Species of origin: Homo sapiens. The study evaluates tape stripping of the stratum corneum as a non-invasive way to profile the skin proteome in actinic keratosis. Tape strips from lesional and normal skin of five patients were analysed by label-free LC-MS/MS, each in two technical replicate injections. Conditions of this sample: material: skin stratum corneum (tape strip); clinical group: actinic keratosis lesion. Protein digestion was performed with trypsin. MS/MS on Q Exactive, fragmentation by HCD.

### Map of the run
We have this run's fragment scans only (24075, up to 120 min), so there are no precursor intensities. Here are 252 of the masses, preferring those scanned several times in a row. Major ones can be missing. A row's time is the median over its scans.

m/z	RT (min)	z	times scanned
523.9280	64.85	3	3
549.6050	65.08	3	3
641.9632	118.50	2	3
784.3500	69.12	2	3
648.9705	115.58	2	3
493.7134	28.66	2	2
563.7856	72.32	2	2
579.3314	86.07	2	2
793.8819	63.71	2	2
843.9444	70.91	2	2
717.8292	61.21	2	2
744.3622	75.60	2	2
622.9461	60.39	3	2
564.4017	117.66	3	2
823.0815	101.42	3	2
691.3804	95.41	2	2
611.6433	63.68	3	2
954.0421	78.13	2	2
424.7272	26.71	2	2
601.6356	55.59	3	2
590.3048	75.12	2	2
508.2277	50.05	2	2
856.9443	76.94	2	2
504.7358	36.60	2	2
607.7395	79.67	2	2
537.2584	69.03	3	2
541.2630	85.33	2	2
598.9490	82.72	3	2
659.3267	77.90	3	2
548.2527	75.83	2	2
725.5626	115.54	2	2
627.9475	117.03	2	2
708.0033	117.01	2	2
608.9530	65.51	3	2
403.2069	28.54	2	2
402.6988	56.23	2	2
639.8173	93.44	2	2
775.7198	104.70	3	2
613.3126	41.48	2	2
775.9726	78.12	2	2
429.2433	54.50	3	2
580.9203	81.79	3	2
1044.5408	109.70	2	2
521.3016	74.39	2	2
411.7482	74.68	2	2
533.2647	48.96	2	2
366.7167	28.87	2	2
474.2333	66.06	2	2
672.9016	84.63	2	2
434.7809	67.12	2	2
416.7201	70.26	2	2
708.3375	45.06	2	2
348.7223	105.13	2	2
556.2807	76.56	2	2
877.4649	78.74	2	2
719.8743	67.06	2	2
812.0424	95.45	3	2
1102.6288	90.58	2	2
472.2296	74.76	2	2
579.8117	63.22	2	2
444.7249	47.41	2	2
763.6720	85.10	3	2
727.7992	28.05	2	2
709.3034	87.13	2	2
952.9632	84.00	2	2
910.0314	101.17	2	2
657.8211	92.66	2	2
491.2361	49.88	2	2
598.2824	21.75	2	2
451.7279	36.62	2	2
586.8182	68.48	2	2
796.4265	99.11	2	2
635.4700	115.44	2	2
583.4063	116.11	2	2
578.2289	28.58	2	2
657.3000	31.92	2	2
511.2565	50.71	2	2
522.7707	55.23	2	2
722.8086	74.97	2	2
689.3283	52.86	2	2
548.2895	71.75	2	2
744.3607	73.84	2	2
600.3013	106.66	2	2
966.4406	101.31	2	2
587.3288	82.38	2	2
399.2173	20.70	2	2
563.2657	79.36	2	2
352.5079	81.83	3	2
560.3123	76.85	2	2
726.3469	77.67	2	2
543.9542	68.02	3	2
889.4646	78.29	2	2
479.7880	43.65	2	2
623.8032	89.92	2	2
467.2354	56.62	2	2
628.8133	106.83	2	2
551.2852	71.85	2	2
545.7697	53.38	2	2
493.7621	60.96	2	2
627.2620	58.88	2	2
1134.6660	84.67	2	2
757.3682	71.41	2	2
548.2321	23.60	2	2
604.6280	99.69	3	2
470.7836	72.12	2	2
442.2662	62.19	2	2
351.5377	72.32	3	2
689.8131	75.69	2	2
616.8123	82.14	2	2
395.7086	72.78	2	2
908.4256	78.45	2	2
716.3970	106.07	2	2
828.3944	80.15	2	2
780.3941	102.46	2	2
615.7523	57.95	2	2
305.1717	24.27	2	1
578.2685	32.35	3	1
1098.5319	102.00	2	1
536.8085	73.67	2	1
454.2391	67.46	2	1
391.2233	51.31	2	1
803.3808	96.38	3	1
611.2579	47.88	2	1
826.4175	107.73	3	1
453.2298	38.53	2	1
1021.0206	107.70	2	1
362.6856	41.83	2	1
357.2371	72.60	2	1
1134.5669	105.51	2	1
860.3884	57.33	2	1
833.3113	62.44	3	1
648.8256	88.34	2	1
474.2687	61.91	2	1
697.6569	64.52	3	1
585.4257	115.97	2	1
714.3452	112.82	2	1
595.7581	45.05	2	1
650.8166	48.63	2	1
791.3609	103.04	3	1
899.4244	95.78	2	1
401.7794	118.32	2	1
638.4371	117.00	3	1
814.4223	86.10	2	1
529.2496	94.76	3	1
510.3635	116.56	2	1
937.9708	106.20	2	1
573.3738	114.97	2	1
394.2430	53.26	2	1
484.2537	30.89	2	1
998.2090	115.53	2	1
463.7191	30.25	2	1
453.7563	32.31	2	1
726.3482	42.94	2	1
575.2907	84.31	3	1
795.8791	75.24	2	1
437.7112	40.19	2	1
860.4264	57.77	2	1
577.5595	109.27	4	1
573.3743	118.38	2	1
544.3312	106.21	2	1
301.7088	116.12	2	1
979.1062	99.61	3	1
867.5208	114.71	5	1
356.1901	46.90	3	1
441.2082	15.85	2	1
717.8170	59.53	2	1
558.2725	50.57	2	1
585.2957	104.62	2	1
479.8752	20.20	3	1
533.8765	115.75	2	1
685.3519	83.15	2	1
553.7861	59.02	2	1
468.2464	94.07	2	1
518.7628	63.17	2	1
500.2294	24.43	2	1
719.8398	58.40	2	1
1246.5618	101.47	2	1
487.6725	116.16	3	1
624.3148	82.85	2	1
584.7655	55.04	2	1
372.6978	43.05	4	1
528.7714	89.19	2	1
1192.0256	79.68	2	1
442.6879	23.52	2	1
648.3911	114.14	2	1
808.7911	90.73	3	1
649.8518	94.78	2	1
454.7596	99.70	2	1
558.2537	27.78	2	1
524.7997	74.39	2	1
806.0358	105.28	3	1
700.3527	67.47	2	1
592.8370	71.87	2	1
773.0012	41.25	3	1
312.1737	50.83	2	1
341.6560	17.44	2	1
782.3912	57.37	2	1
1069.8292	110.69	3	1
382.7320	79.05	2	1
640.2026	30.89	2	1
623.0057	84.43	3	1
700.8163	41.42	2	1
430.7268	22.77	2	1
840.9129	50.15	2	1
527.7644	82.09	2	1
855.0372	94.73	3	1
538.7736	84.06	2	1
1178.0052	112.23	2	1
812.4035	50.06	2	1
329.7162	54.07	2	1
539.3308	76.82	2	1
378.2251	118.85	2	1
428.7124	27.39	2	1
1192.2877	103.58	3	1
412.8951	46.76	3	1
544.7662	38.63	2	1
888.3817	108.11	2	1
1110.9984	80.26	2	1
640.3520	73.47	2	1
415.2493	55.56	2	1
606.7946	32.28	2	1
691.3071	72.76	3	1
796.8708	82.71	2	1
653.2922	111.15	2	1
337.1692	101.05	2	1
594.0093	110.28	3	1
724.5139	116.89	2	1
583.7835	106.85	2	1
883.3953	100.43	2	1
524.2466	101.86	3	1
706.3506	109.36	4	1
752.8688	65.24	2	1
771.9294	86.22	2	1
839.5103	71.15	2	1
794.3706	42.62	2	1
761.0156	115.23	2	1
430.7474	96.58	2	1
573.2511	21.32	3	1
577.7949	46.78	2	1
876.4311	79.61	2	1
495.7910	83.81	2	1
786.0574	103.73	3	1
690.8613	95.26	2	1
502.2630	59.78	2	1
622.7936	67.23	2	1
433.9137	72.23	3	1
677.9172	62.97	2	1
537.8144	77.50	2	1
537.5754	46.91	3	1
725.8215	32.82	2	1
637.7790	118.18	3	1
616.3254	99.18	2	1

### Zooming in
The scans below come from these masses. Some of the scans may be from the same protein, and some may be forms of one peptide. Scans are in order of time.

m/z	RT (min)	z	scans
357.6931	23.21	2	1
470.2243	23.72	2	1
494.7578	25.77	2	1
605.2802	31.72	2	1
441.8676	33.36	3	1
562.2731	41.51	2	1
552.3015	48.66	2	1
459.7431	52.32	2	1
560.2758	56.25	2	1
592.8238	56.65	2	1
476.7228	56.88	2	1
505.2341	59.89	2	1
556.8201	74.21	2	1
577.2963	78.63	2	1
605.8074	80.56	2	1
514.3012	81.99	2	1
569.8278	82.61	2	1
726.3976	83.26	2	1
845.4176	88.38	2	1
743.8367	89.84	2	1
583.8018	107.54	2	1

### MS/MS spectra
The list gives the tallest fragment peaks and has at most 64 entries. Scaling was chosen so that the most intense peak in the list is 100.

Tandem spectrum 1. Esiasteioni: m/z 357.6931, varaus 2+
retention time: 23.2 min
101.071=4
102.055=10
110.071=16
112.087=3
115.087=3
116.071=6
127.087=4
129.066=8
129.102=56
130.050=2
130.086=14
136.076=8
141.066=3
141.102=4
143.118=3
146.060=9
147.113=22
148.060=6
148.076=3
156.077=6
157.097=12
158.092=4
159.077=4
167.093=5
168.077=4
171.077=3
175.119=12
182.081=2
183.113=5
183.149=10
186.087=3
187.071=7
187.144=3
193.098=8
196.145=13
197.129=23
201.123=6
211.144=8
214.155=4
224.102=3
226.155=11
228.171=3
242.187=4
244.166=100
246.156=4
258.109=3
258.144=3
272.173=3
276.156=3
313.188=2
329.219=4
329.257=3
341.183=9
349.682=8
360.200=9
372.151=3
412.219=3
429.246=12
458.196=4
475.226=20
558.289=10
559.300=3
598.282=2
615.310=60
Assignments: 147.113: y1 | 244.166: y2 | 429.246: y4 | 558.289: y5 | 615.310: y6 | 157.097: b2 | 130.086: y1-NH3 | 226.155: y2-H2O | 341.183: y3-NH3 | 412.219: y4-NH3 | 598.282: y6-NH3 | 129.102: a2 | 258.144: a3 | 158.092: int AN-CO | 159.077: int GE-CO | 186.087: int AN | 187.071: int GE | 258.109: int GEA | 372.151: int GEAN | 102.055: imm(E)
Possible peptides:
  VGEANPK [0.80]
Protein: Carbonic anhydrase 1 (CA1, P00915), if the peptide is right

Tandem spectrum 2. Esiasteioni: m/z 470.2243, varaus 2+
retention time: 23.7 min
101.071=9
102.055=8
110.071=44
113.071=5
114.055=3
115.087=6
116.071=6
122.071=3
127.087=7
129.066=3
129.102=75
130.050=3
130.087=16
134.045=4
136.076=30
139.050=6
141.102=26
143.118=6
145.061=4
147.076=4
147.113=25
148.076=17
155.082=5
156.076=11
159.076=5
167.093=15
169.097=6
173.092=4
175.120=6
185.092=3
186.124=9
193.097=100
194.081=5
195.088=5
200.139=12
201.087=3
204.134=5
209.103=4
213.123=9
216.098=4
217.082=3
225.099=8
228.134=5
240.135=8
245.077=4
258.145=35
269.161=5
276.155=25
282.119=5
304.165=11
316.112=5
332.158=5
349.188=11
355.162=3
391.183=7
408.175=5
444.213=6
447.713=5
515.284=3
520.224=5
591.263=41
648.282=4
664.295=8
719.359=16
Assignments: 147.113: y1 | 276.155: y2 | 391.183: y3 | 520.224: y4 | 591.263: y5 | 719.359: y6 | 349.188: b2 | 664.295: b5 | 129.102: y1-H2O | 130.087: y1-NH3 | 258.145: y2-H2O | 332.158: b2-NH3 | 193.097: a1 | 173.092: int AE-CO | 200.139: int KA | 201.087: int AE | 217.082: int ED-CO | 245.077: int ED | 316.112: int AED | 444.213: int KAED | 102.055: imm(E) | 136.076: imm(Y)
Possible peptides:
  [Carbamidomethyl]-YKAEDEK [0.85]
Protein: Heat shock cognate 71 kDa protein (HSPA8, P11142)

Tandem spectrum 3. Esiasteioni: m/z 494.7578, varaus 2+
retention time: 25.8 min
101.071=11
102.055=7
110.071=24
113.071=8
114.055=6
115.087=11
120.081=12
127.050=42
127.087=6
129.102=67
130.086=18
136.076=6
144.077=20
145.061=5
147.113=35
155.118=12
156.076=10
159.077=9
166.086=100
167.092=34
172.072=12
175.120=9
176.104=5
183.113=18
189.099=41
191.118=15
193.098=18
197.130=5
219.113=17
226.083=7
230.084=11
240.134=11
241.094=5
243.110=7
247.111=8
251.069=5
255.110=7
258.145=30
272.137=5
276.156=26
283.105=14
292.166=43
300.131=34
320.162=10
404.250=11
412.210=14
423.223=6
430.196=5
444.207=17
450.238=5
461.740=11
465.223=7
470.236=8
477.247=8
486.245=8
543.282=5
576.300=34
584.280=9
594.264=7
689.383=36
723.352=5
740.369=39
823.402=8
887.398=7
Assignments: 147.113: y1 | 276.156: y2 | 404.250: y3 | 576.300: y5 | 689.383: y6 | 172.072: b1 | 300.131: b2 | 470.236: b4 | 129.102: y1-H2O | 130.086: y1-NH3 | 258.145: y2-H2O | 283.105: b2-NH3 | 144.077: a1 | 272.137: a2 | 486.245: prec-NH3++ | 430.196: int GDKE | 101.071: imm(Q) | 102.055: imm(E)
Possible peptides:
  [Carbamidomethyl]-NQIGDKEK [0.90]
Protein: Endoplasmic reticulum chaperone BiP (HSPA5, P11021)

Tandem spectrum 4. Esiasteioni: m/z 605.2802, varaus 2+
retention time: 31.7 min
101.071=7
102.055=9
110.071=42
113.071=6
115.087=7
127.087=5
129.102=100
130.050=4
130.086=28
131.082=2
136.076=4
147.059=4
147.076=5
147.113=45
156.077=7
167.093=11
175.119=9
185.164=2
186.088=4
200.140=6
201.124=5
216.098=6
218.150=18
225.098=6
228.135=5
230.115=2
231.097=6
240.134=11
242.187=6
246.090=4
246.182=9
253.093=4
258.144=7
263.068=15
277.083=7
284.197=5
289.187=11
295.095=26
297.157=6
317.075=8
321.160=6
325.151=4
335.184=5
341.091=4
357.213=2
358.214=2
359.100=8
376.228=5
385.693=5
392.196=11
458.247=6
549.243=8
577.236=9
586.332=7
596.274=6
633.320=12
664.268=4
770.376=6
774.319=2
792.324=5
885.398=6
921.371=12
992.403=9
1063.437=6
Assignments: 147.113: y1 | 218.150: y2 | 289.187: y3 | 633.320: y6 | 770.376: y7 | 385.693: y7++ | 885.398: y8 | 325.151: b3 | 577.236: b5 | 664.268: b6 | 792.324: b7 | 921.371: b8 | 992.403: b9 | 1063.437: b10 | 129.102: y1-H2O | 130.086: y1-NH3 | 200.140: y2-H2O | 201.124: y2-NH3 | 774.319: b7-H2O | 297.157: a3 | 549.243: a5 | 596.274: prec-H2O++ | 101.071: imm(Q) | 102.055: imm(E) | 110.071: imm(H)
Possible peptides:
  [Gln->pyro-Glu]-QNVDHSQEAAK [0.99]
Protein: Sulfhydryl oxidase 1 (QSOX1, O00391)

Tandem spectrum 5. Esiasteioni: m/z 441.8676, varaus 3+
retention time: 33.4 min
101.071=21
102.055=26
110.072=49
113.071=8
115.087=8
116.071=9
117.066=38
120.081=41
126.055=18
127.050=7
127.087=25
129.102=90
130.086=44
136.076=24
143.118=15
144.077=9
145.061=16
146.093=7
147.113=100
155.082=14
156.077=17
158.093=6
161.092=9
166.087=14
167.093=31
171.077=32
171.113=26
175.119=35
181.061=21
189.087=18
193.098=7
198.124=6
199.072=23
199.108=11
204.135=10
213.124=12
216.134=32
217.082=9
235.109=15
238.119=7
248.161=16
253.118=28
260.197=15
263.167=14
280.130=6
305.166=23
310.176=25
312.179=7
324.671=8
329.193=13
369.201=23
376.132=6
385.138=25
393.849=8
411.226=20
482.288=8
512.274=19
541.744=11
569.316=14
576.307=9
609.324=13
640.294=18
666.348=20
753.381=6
Assignments: 175.119: y1 | 369.201: y2 | 482.288: y3 | 569.316: y4 | 541.744: y8++ | 393.849: y9+++ | 145.061: b2 | 158.093: y1-NH3 | 127.050: b2-H2O | 117.066: a2 | 102.055: imm(E) | 110.072: imm(H)
Possible peptides:
  SGPHC[Carbamidomethyl]SESIH[Carbamidomethyl]R [0.75]
Protein: Lysosomal Pro-X carboxypeptidase (PRCP, P42785), if the peptide is right

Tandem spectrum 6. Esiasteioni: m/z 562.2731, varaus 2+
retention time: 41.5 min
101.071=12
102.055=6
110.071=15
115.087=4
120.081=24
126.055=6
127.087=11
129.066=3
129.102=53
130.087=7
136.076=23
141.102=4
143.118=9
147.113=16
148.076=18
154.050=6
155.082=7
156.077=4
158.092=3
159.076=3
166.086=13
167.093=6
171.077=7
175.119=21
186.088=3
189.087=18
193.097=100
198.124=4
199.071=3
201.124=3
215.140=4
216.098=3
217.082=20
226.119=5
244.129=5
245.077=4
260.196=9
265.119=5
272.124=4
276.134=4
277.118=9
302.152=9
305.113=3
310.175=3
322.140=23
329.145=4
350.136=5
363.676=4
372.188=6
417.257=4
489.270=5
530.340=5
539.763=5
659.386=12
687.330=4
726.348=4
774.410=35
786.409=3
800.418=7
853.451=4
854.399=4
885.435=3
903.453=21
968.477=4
Assignments: 175.119: y1 | 417.257: y3 | 530.340: y4 | 659.386: y5 | 774.410: y6 | 903.453: y7 | 350.136: b2 | 158.092: y1-NH3 | 885.435: y7-H2O | 193.097: a1 | 322.140: a2 | 102.055: imm(E) | 136.076: imm(Y)
Possible peptides:
  [Carbamidomethyl]-YEDEINKR [0.85]
Protein: Keratin, type II cytoskeletal 2 epidermal (KRT2, P35908) (or a close relative)

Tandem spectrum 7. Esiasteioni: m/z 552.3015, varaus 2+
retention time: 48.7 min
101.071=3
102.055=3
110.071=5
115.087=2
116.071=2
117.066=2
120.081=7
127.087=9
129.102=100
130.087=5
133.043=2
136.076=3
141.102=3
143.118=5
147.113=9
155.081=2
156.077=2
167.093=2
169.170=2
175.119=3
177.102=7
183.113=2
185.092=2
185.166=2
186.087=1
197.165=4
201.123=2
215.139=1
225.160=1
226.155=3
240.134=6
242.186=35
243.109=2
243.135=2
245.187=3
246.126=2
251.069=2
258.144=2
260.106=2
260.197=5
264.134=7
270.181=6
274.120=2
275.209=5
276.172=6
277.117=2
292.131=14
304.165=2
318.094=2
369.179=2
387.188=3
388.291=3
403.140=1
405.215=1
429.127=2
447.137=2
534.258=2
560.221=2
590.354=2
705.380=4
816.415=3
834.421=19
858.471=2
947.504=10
Assignments: 147.113: y1 | 275.209: y2 | 388.291: y3 | 590.354: y5 | 705.380: y6 | 834.421: y7 | 947.504: y8 | 270.181: b2 | 130.087: y1-NH3 | 816.415: y7-H2O | 129.102: a1 | 242.186: a2 | 215.139: int LE-CO | 243.135: int LE | 318.094: int DSD | 447.137: int EDSD | 102.055: imm(E)
Possible peptides:
  [Carbamidomethyl]-VLEDSDLKK [0.85]
Protein: Endoplasmic reticulum chaperone BiP (HSPA5, P11021)

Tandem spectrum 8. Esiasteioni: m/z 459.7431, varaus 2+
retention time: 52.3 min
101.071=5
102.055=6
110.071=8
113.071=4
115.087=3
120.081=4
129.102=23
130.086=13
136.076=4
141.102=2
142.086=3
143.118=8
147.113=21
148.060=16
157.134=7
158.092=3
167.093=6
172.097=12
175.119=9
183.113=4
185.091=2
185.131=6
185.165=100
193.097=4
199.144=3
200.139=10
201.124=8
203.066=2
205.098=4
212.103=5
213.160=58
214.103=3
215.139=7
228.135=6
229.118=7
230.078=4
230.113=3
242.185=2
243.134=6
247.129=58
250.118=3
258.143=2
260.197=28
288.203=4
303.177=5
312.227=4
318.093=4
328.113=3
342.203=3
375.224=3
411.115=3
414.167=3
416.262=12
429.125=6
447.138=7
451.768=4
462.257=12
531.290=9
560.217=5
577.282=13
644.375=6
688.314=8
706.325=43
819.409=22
Assignments: 147.113: y1 | 260.197: y2 | 375.224: y3 | 462.257: y4 | 577.282: y5 | 706.325: y6 | 819.409: y7 | 213.160: b2 | 342.203: b3 | 129.102: y1-H2O | 130.086: y1-NH3 | 242.185: y2-H2O | 688.314: y6-H2O | 185.165: a2 | 201.124: int DL-CO | 203.066: int DS | 215.139: int LE-CO | 229.118: int DL | 243.134: int LE | 318.093: int DSD | 447.138: int EDSD | 102.055: imm(E)
Possible peptides:
  VLEDSDLK [0.99]
Protein: Endoplasmic reticulum chaperone BiP (HSPA5, P11021)

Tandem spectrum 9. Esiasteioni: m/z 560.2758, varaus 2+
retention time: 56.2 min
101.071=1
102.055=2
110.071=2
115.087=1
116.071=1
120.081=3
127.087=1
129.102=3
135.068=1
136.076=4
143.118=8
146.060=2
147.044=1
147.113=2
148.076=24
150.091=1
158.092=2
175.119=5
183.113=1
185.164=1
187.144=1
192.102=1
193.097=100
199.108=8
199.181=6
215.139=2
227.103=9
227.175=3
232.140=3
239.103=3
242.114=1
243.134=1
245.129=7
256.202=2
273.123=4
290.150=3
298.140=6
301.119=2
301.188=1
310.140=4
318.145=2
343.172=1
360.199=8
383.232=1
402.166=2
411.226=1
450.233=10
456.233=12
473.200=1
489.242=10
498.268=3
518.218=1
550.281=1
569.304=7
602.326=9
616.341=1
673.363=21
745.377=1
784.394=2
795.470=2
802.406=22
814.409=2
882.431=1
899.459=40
Assignments: 175.119: y1 | 232.140: y2 | 360.199: y3 | 489.242: y4 | 602.326: y5 | 673.363: y6 | 802.406: y7 | 899.459: y8 | 450.233: y8++ | 318.145: b2 | 158.092: y1-NH3 | 343.172: y3-NH3 | 784.394: y7-H2O | 882.431: y8-NH3 | 193.097: a1 | 290.150: a2 | 199.108: int PE-CO | 215.139: int LE-CO | 227.103: int PE | 243.134: int LE | 298.140: int PEA | 411.226: int PEAL | 101.071: imm(Q) | 102.055: imm(E) | 136.076: imm(Y)
Possible peptides:
  [Carbamidomethyl]-YPEALEQGR [0.85]
Protein: Interleukin-36 gamma (IL36G, Q9NZH8)

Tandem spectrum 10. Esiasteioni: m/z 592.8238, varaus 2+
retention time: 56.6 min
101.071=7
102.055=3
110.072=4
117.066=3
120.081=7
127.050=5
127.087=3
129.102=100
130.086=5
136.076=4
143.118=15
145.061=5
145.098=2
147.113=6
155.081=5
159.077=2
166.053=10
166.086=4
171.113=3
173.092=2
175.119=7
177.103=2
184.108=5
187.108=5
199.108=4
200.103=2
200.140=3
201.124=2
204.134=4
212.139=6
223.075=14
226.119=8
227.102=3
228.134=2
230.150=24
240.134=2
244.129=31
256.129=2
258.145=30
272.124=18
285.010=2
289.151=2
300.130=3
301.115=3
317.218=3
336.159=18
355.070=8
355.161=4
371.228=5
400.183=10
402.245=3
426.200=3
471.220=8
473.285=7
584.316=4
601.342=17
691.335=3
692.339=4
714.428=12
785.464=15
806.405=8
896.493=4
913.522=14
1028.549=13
Assignments: 175.119: y1 | 402.245: y3 | 473.285: y4 | 601.342: y5 | 714.428: y6 | 785.464: y7 | 913.522: y8 | 1028.549: y9 | 272.124: b2 | 400.183: b3 | 471.220: b4 | 896.493: y8-NH3 | 129.102: a1 | 244.129: a2 | 584.316: prec-NH3++ | 200.103: int QA | 200.140: int QV-CO | 228.134: int QV | 101.071: imm(Q)
Possible peptides:
  [Carbamidomethyl]-VDQAIQAQVR [0.85]
Protein: Syntenin-2 (SDCBP2, Q9H190)

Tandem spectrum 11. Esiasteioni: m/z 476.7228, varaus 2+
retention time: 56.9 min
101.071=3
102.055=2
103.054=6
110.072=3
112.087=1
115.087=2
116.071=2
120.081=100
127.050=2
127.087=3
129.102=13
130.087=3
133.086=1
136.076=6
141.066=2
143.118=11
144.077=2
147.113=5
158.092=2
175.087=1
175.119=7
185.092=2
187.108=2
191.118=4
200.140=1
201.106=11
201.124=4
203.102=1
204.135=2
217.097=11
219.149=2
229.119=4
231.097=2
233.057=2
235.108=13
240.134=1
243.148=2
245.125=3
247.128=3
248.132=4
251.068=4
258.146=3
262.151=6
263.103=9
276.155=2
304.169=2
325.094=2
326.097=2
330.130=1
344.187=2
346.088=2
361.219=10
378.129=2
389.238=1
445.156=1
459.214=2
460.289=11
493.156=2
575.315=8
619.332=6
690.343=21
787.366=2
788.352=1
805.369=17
Assignments: 175.119: y1 | 262.151: y2 | 361.219: y3 | 460.289: y4 | 575.315: y5 | 690.343: y6 | 805.369: y7 | 263.103: b2 | 378.129: b3 | 493.156: b4 | 158.092: y1-NH3 | 245.125: y2-NH3 | 787.366: y7-H2O | 235.108: a2 | 187.108: int VS | 330.130: int DDV | 346.088: int DDD | 445.156: int DDDV | 112.087: imm(R-NH3) | 120.081: imm(F)
Possible peptides:
  FDDDVVSR [0.99]
Protein: Ubiquitin carboxyl-terminal hydrolase 7 (USP7, Q93009)

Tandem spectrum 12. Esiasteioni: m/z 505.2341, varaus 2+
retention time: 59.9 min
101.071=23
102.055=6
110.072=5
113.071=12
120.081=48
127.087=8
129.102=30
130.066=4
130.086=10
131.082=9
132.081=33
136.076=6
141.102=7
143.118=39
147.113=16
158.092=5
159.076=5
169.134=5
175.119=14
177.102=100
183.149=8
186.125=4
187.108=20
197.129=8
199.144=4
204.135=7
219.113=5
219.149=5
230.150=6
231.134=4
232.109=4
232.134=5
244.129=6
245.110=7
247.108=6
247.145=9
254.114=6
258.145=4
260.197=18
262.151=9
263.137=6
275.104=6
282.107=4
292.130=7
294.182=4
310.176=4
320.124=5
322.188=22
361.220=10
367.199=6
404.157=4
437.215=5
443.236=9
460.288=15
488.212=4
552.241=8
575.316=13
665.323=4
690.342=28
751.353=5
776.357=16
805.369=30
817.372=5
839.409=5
Relative to scan 11, the neutral mass is about 57.02 Da heavier. Recurring here: that scan's y1, y2, y3, y4, y5, y6 and y7. Shifted by that mass: scan 11's b2 to 320.124.
Assignments: 175.119: y1 | 262.151: y2 | 361.220: y3 | 460.288: y4 | 575.316: y5 | 690.342: y6 | 805.369: y7 | 320.124: b2 | 158.092: y1-NH3 | 177.102: a1 | 292.130: a2 | 120.081: imm(F)
Possible peptides:
  [Carbamidomethyl]-FDDDVVSR [0.85]
Protein: Ubiquitin carboxyl-terminal hydrolase 7 (USP7, Q93009)

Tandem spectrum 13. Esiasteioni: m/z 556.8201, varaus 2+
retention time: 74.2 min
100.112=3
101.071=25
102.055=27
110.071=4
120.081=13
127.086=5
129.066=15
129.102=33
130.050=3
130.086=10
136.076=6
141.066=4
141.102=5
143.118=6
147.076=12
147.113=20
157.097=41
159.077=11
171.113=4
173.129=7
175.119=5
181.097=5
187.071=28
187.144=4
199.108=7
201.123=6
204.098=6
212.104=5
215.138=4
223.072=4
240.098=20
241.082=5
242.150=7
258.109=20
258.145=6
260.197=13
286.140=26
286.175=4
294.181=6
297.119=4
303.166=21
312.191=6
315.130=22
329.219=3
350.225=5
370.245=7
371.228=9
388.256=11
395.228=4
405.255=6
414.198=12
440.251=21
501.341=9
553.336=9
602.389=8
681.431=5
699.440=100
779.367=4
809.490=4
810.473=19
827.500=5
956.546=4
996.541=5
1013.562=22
Assignments: 147.113: y1 | 260.197: y2 | 388.256: y3 | 501.341: y4 | 602.389: y5 | 699.440: y6 | 350.225: y6++ | 827.500: y7 | 956.546: y8 | 1013.562: y9 | 157.097: b2 | 286.140: b3 | 414.198: b4 | 130.086: y1-NH3 | 370.245: y3-H2O | 371.228: y3-NH3 | 681.431: y6-H2O | 809.490: y7-H2O | 810.473: y7-NH3 | 996.541: y9-NH3 | 129.102: a2 | 258.145: a3 | 159.077: int GE-CO | 171.113: int PT-CO | 181.097: int PT-H2O | 187.071: int GE | 187.144: int TL-CO | 199.108: int PT | 215.138: int TL | 240.098: int EQ-H2O | 242.150: int LQ | 258.109: int EQ | 294.181: int PTL-H2O | 297.119: int GEQ-H2O | 312.191: int PTL | 315.130: int GEQ | 440.251: int QPTL | 553.336: int PTLQL | 101.071: imm(Q) | 102.055: imm(E)
Possible peptides:
  VGEQPTLQLK [0.99]
Protein: Interleukin-36 gamma (IL36G, Q9NZH8)

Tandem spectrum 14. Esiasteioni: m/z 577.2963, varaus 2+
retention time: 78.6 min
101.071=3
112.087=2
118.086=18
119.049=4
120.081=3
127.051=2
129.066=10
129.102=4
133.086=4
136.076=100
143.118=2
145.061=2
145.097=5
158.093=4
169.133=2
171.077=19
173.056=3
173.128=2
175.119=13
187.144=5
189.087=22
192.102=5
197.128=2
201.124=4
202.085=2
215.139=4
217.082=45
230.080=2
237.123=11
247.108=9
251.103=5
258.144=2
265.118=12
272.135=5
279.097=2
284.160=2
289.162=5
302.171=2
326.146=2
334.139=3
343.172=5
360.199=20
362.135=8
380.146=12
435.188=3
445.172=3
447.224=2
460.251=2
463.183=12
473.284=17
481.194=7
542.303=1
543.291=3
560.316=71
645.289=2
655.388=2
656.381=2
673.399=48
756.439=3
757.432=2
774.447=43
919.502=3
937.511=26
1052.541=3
Assignments: 175.119: y1 | 289.162: y2 | 360.199: y3 | 473.284: y4 | 560.316: y5 | 673.399: y6 | 774.447: y7 | 937.511: y8 | 1052.541: y9 | 217.082: b2 | 380.146: b3 | 481.194: b4 | 158.093: y1-NH3 | 272.135: y2-NH3 | 343.172: y3-NH3 | 542.303: y5-H2O | 543.291: y5-NH3 | 655.388: y6-H2O | 756.439: y7-H2O | 919.502: y8-H2O | 460.251: y8-H2O++ | 362.135: b3-H2O | 463.183: b4-H2O | 189.087: a2 | 173.128: int LS-CO | 187.144: int TL-CO | 197.128: int TL-H2O | 201.124: int LS | 215.139: int TL | 237.123: int YT-CO | 247.108: int YT-H2O | 251.103: int DY-CO | 265.118: int YT | 279.097: int DY | 284.160: int TLS-H2O | 302.171: int TLS | 112.087: imm(R-NH3) | 136.076: imm(Y)
Possible peptides:
  TDYTLSIANR [0.99]
Protein: Serpin B12 (SERPINB12, Q96P63)

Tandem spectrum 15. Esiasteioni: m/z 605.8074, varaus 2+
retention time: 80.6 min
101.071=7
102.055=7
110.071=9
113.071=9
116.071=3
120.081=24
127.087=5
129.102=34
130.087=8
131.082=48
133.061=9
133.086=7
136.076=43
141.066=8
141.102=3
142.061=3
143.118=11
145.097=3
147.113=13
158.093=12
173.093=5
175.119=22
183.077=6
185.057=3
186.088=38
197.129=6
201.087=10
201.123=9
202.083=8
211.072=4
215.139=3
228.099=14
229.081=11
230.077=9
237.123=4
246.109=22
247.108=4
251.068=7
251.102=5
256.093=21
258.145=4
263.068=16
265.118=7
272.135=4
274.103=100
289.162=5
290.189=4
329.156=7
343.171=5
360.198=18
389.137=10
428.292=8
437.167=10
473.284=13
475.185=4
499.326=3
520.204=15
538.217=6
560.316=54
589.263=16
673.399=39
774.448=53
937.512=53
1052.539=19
Relative to scan 14, this peptide measures about 57.02 Da heavier. Shared peaks include scan 14's y2, y3, y4, y5, y6, y7, y8 and y9. Shifted by that mass: scan 14's b2 to 274.103, b3 to 437.167, b4 to 538.217.
Assignments: 175.119: y1 | 289.162: y2 | 360.198: y3 | 473.284: y4 | 560.316: y5 | 673.399: y6 | 774.448: y7 | 937.512: y8 | 1052.539: y9 | 274.103: b2 | 437.167: b3 | 538.217: b4 | 158.093: y1-NH3 | 272.135: y2-NH3 | 343.171: y3-NH3 | 256.093: b2-H2O | 520.204: b4-H2O | 131.082: a1 | 246.109: a2 | 186.088: int AN | 197.129: int TL-H2O | 201.123: int LS | 215.139: int TL | 237.123: int YT-CO | 247.108: int YT-H2O | 265.118: int YT | 136.076: imm(Y)
Possible peptides:
  [Carbamidomethyl]-TDYTLSIANR [0.85]
Protein: Serpin B12 (SERPINB12, Q96P63)

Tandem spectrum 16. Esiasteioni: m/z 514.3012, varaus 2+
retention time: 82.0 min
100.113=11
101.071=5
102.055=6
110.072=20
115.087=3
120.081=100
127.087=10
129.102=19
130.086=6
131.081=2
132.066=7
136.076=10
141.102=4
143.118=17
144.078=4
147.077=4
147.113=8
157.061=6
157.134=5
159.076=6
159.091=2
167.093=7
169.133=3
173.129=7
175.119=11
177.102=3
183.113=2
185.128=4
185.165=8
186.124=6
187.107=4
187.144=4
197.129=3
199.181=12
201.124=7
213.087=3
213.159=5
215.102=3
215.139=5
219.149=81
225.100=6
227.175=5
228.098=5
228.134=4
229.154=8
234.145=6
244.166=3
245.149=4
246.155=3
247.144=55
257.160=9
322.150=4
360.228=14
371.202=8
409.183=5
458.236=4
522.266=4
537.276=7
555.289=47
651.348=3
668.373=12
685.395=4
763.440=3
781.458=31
Assignments: 147.113: y1 | 234.145: y2 | 371.202: y3 | 458.236: y4 | 555.289: y5 | 668.373: y6 | 781.458: y7 | 247.144: b2 | 360.228: b3 | 129.102: y1-H2O | 130.086: y1-NH3 | 537.276: y5-H2O | 651.348: y6-NH3 | 763.440: y7-H2O | 219.149: a2 | 185.165: int VL-CO | 199.181: int LL-CO | 213.159: int VL | 225.100: int SH | 227.175: int LL | 322.150: int PSH | 409.183: int PSHS | 110.072: imm(H) | 120.081: imm(F)
Possible peptides:
  FVLLPSHSK [0.99]
Protein: Serpin B12 (SERPINB12, Q96P63)

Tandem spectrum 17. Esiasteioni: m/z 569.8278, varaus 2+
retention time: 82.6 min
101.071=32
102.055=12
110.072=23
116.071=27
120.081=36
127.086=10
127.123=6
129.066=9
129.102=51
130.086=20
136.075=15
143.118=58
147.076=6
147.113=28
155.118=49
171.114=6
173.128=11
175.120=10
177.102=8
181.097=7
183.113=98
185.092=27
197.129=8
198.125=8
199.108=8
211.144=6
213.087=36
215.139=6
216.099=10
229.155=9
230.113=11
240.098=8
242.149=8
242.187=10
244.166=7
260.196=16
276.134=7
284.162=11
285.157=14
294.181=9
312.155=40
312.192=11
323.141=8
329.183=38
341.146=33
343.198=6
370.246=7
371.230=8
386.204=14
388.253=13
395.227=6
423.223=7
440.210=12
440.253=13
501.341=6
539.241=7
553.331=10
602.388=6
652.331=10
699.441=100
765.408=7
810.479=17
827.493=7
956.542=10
Against scan 13, this peptide measures about 26.02 Da heavier. Recurring here: scan 13's y1, y2, y3, y4, y5, y6, y7 and y8. Shifted by that mass: scan 13's b2 to 183.113, b3 to 312.155, b4 to 440.210.
Assignments: 147.113: y1 | 260.196: y2 | 388.253: y3 | 501.341: y4 | 602.388: y5 | 699.441: y6 | 827.493: y7 | 956.542: y8 | 183.113: b2 | 312.155: b3 | 440.210: b4 | 129.102: y1-H2O | 130.086: y1-NH3 | 242.187: y2-H2O | 370.246: y3-H2O | 371.230: y3-NH3 | 810.479: y7-NH3 | 155.118: a2 | 284.162: a3 | 294.181: int PTL-H2O | 312.192: int PTL | 343.198: int TLQ | 440.253: int QPTL | 553.331: int PTLQL | 101.071: imm(Q) | 102.055: imm(E)
Possible peptides:
  [Delta:H(2)C(2)]-VGEQPTLQLK [0.90]
Protein: Interleukin-36 gamma (IL36G, Q9NZH8)

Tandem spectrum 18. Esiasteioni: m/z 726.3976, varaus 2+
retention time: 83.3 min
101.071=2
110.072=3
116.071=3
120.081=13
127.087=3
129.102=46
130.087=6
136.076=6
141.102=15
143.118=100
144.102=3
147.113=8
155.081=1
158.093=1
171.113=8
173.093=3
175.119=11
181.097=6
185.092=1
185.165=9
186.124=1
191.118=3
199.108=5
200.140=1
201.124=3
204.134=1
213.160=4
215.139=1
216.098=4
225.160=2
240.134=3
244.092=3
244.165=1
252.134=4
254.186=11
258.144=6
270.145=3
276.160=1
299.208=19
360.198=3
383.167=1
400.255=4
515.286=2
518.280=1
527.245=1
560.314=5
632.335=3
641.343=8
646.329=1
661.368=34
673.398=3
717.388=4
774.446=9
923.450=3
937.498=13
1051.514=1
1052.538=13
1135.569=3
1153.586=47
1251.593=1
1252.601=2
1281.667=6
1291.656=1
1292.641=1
Relative to scan 15, the neutral mass is about 241.18 Da heavier. Recurring here: that scan's y1, y3, y5, y6, y7 and y9. Moved by the same mass: scan 15's b2 to 515.286 (b4 here).
Assignments: 175.119: y1 | 360.198: y3 | 560.314: y5 | 673.398: y6 | 774.446: y7 | 1052.538: y9 | 1153.586: y10 | 1281.667: y11 | 641.343: y11++ | 171.113: b1 | 299.208: b2 | 400.255: b3 | 515.286: b4 | 158.093: y1-NH3 | 1135.569: y10-H2O | 632.335: y11-H2O++ | 143.118: a1 | 717.388: prec-H2O++ | 201.124: int LS | 215.139: int TL | 136.076: imm(Y)
Possible peptides:
  [Carbamidomethyl]-IKTDYTLSIANR [0.75]
Protein: Serpin B12 (SERPINB12, Q96P63), if the peptide is right

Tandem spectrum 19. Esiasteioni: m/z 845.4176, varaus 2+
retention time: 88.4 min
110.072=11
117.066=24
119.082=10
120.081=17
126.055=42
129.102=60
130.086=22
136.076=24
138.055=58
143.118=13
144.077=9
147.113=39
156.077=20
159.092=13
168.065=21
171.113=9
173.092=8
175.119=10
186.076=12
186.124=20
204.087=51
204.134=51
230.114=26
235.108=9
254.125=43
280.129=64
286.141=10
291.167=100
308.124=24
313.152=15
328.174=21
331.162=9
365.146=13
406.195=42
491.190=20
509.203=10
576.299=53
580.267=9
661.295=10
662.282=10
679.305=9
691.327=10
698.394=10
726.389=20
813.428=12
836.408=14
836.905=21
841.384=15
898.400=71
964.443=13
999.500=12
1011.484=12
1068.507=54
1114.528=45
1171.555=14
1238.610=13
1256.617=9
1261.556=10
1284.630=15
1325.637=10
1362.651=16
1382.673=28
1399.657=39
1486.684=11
Assignments: 147.113: y1 | 204.134: y2 | 291.167: y3 | 406.195: y4 | 576.299: y6 | 691.327: y7 | 964.443: y9 | 1362.651: y13 | 328.174: b2 | 726.389: b6 | 813.428: b7 | 999.500: b8 | 1114.528: b9 | 1171.555: b10 | 1284.630: b11 | 1399.657: b12 | 1486.684: b13 | 129.102: y1-H2O | 130.086: y1-NH3 | 186.124: y2-H2O | 144.077: a1 | 698.394: a6 | 836.408: prec-H2O++ | 836.905: prec-NH3++ | 286.141: int PTS | 159.092: imm(W)
Possible peptides:
  [Carbamidomethyl]-NRPTSISWDGLDSGK [0.50]
Protein: Phosphatidylethanolamine-binding protein 1 (PEBP1, P30086), if the peptide is right

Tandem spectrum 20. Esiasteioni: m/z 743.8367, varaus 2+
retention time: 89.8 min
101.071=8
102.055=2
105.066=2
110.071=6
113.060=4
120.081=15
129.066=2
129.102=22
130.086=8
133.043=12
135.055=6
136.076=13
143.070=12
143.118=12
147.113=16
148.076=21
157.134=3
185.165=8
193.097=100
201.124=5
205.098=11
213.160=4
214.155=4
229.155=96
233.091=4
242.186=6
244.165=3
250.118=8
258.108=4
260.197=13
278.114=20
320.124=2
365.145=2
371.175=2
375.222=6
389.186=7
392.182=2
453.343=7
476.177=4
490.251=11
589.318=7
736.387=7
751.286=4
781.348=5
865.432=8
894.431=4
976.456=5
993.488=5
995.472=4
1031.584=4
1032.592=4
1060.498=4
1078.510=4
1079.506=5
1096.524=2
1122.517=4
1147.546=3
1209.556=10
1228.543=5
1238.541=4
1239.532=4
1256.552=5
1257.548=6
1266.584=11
Assignments: 147.113: y1 | 260.197: y2 | 375.222: y3 | 490.251: y4 | 589.318: y5 | 736.387: y6 | 865.432: y7 | 993.488: y8 | 1209.556: y10 | 1266.584: y11 | 278.114: b2 | 365.145: b3 | 751.286: b6 | 129.102: y1-H2O | 130.086: y1-NH3 | 242.186: y2-H2O | 976.456: y8-NH3 | 476.177: b4-H2O | 193.097: a1 | 250.118: a2 | 258.108: int EQ | 101.071: imm(Q) | 102.055: imm(E) | 120.081: imm(F) | 136.076: imm(Y)
Possible peptides:
  [Carbamidomethyl]-YGSEQEFVDDLK [0.85]
Protein: Uridylate-specific endoribonuclease (ENDOU, P21128)

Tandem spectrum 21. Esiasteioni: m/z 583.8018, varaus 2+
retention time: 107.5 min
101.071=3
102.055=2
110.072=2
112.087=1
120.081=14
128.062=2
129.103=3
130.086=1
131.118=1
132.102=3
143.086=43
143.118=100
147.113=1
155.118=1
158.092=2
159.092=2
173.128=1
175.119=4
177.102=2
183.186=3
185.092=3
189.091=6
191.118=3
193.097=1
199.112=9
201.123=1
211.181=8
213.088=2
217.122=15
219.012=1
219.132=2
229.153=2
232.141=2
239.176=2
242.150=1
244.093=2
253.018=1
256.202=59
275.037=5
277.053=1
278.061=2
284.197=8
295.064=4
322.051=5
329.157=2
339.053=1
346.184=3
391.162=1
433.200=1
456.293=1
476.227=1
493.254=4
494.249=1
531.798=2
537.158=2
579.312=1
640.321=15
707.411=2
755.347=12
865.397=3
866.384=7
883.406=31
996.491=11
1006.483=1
Assignments: 175.119: y1 | 232.141: y2 | 346.184: y3 | 493.254: y4 | 640.321: y5 | 755.347: y6 | 883.406: y7 | 996.491: y8 | 284.197: b2 | 158.092: y1-NH3 | 329.157: y3-NH3 | 476.227: y4-NH3 | 865.397: y7-H2O | 866.384: y7-NH3 | 433.200: y7-H2O++ | 143.118: a1 | 256.202: a2 | 242.150: int LQ | 244.093: int QD | 391.162: int QDF | 101.071: imm(Q) | 112.087: imm(R-NH3) | 120.081: imm(F)
Possible peptides:
  [Carbamidomethyl]-LLQDFFNGR [0.90]
Protein: Heat shock 70 kDa protein 1A (HSPA1A, P0DMV8)

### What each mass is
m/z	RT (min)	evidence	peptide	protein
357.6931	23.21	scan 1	VGEANPK (uncertain)	CA1, if the peptide is right
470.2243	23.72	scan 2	[Carbamidomethyl]-YKAEDEK	HSPA8
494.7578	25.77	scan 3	[Carbamidomethyl]-NQIGDKEK	HSPA5
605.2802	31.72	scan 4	[Gln->pyro-Glu]-QNVDHSQEAAK	QSOX1
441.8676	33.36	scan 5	SGPHC[Carbamidomethyl]SESIH[Carbamidomethyl]R (uncertain)	PRCP, if the peptide is right
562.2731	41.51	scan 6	[Carbamidomethyl]-YEDEINKR	KRT2 (or a close relative)
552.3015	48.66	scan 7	[Carbamidomethyl]-VLEDSDLKK	HSPA5
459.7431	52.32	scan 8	VLEDSDLK	HSPA5
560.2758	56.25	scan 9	[Carbamidomethyl]-YPEALEQGR	IL36G
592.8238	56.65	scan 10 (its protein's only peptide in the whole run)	[Carbamidomethyl]-VDQAIQAQVR	SDCBP2 (rests on one peptide)
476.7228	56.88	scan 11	FDDDVVSR	USP7
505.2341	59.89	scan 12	[Carbamidomethyl]-FDDDVVSR	USP7
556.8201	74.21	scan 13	VGEQPTLQLK	IL36G
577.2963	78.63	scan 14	TDYTLSIANR	SERPINB12
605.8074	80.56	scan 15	[Carbamidomethyl]-TDYTLSIANR	SERPINB12
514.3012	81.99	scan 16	FVLLPSHSK	SERPINB12
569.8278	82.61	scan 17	[Delta:H(2)C(2)]-VGEQPTLQLK	IL36G
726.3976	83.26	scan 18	[Carbamidomethyl]-IKTDYTLSIANR (uncertain)	SERPINB12, if the peptide is right
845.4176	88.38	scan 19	[Carbamidomethyl]-NRPTSISWDGLDSGK (uncertain)	PEBP1, if the peptide is right
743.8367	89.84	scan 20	[Carbamidomethyl]-YGSEQEFVDDLK	ENDOU
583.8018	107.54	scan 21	[Carbamidomethyl]-LLQDFFNGR	HSPA1A

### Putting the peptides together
- Scans 3, 7 and 8: 3 peptides of Endoplasmic reticulum chaperone BiP (HSPA5, P11021). These scans cover residues 345-353 and 574-581 of its 654 residues.
- Scans 9, 13 and 17: 2 peptides of Interleukin-36 gamma (IL36G, Q9NZH8). These scans cover residues 63-71 and 91-100 of its 169 residues.
- Scans 14, 15 and 16: 2 peptides of Serpin B12 (SERPINB12, Q96P63). These scans cover residues 108-117 and 255-263 of its 405 residues. Scan 18 may belong here too.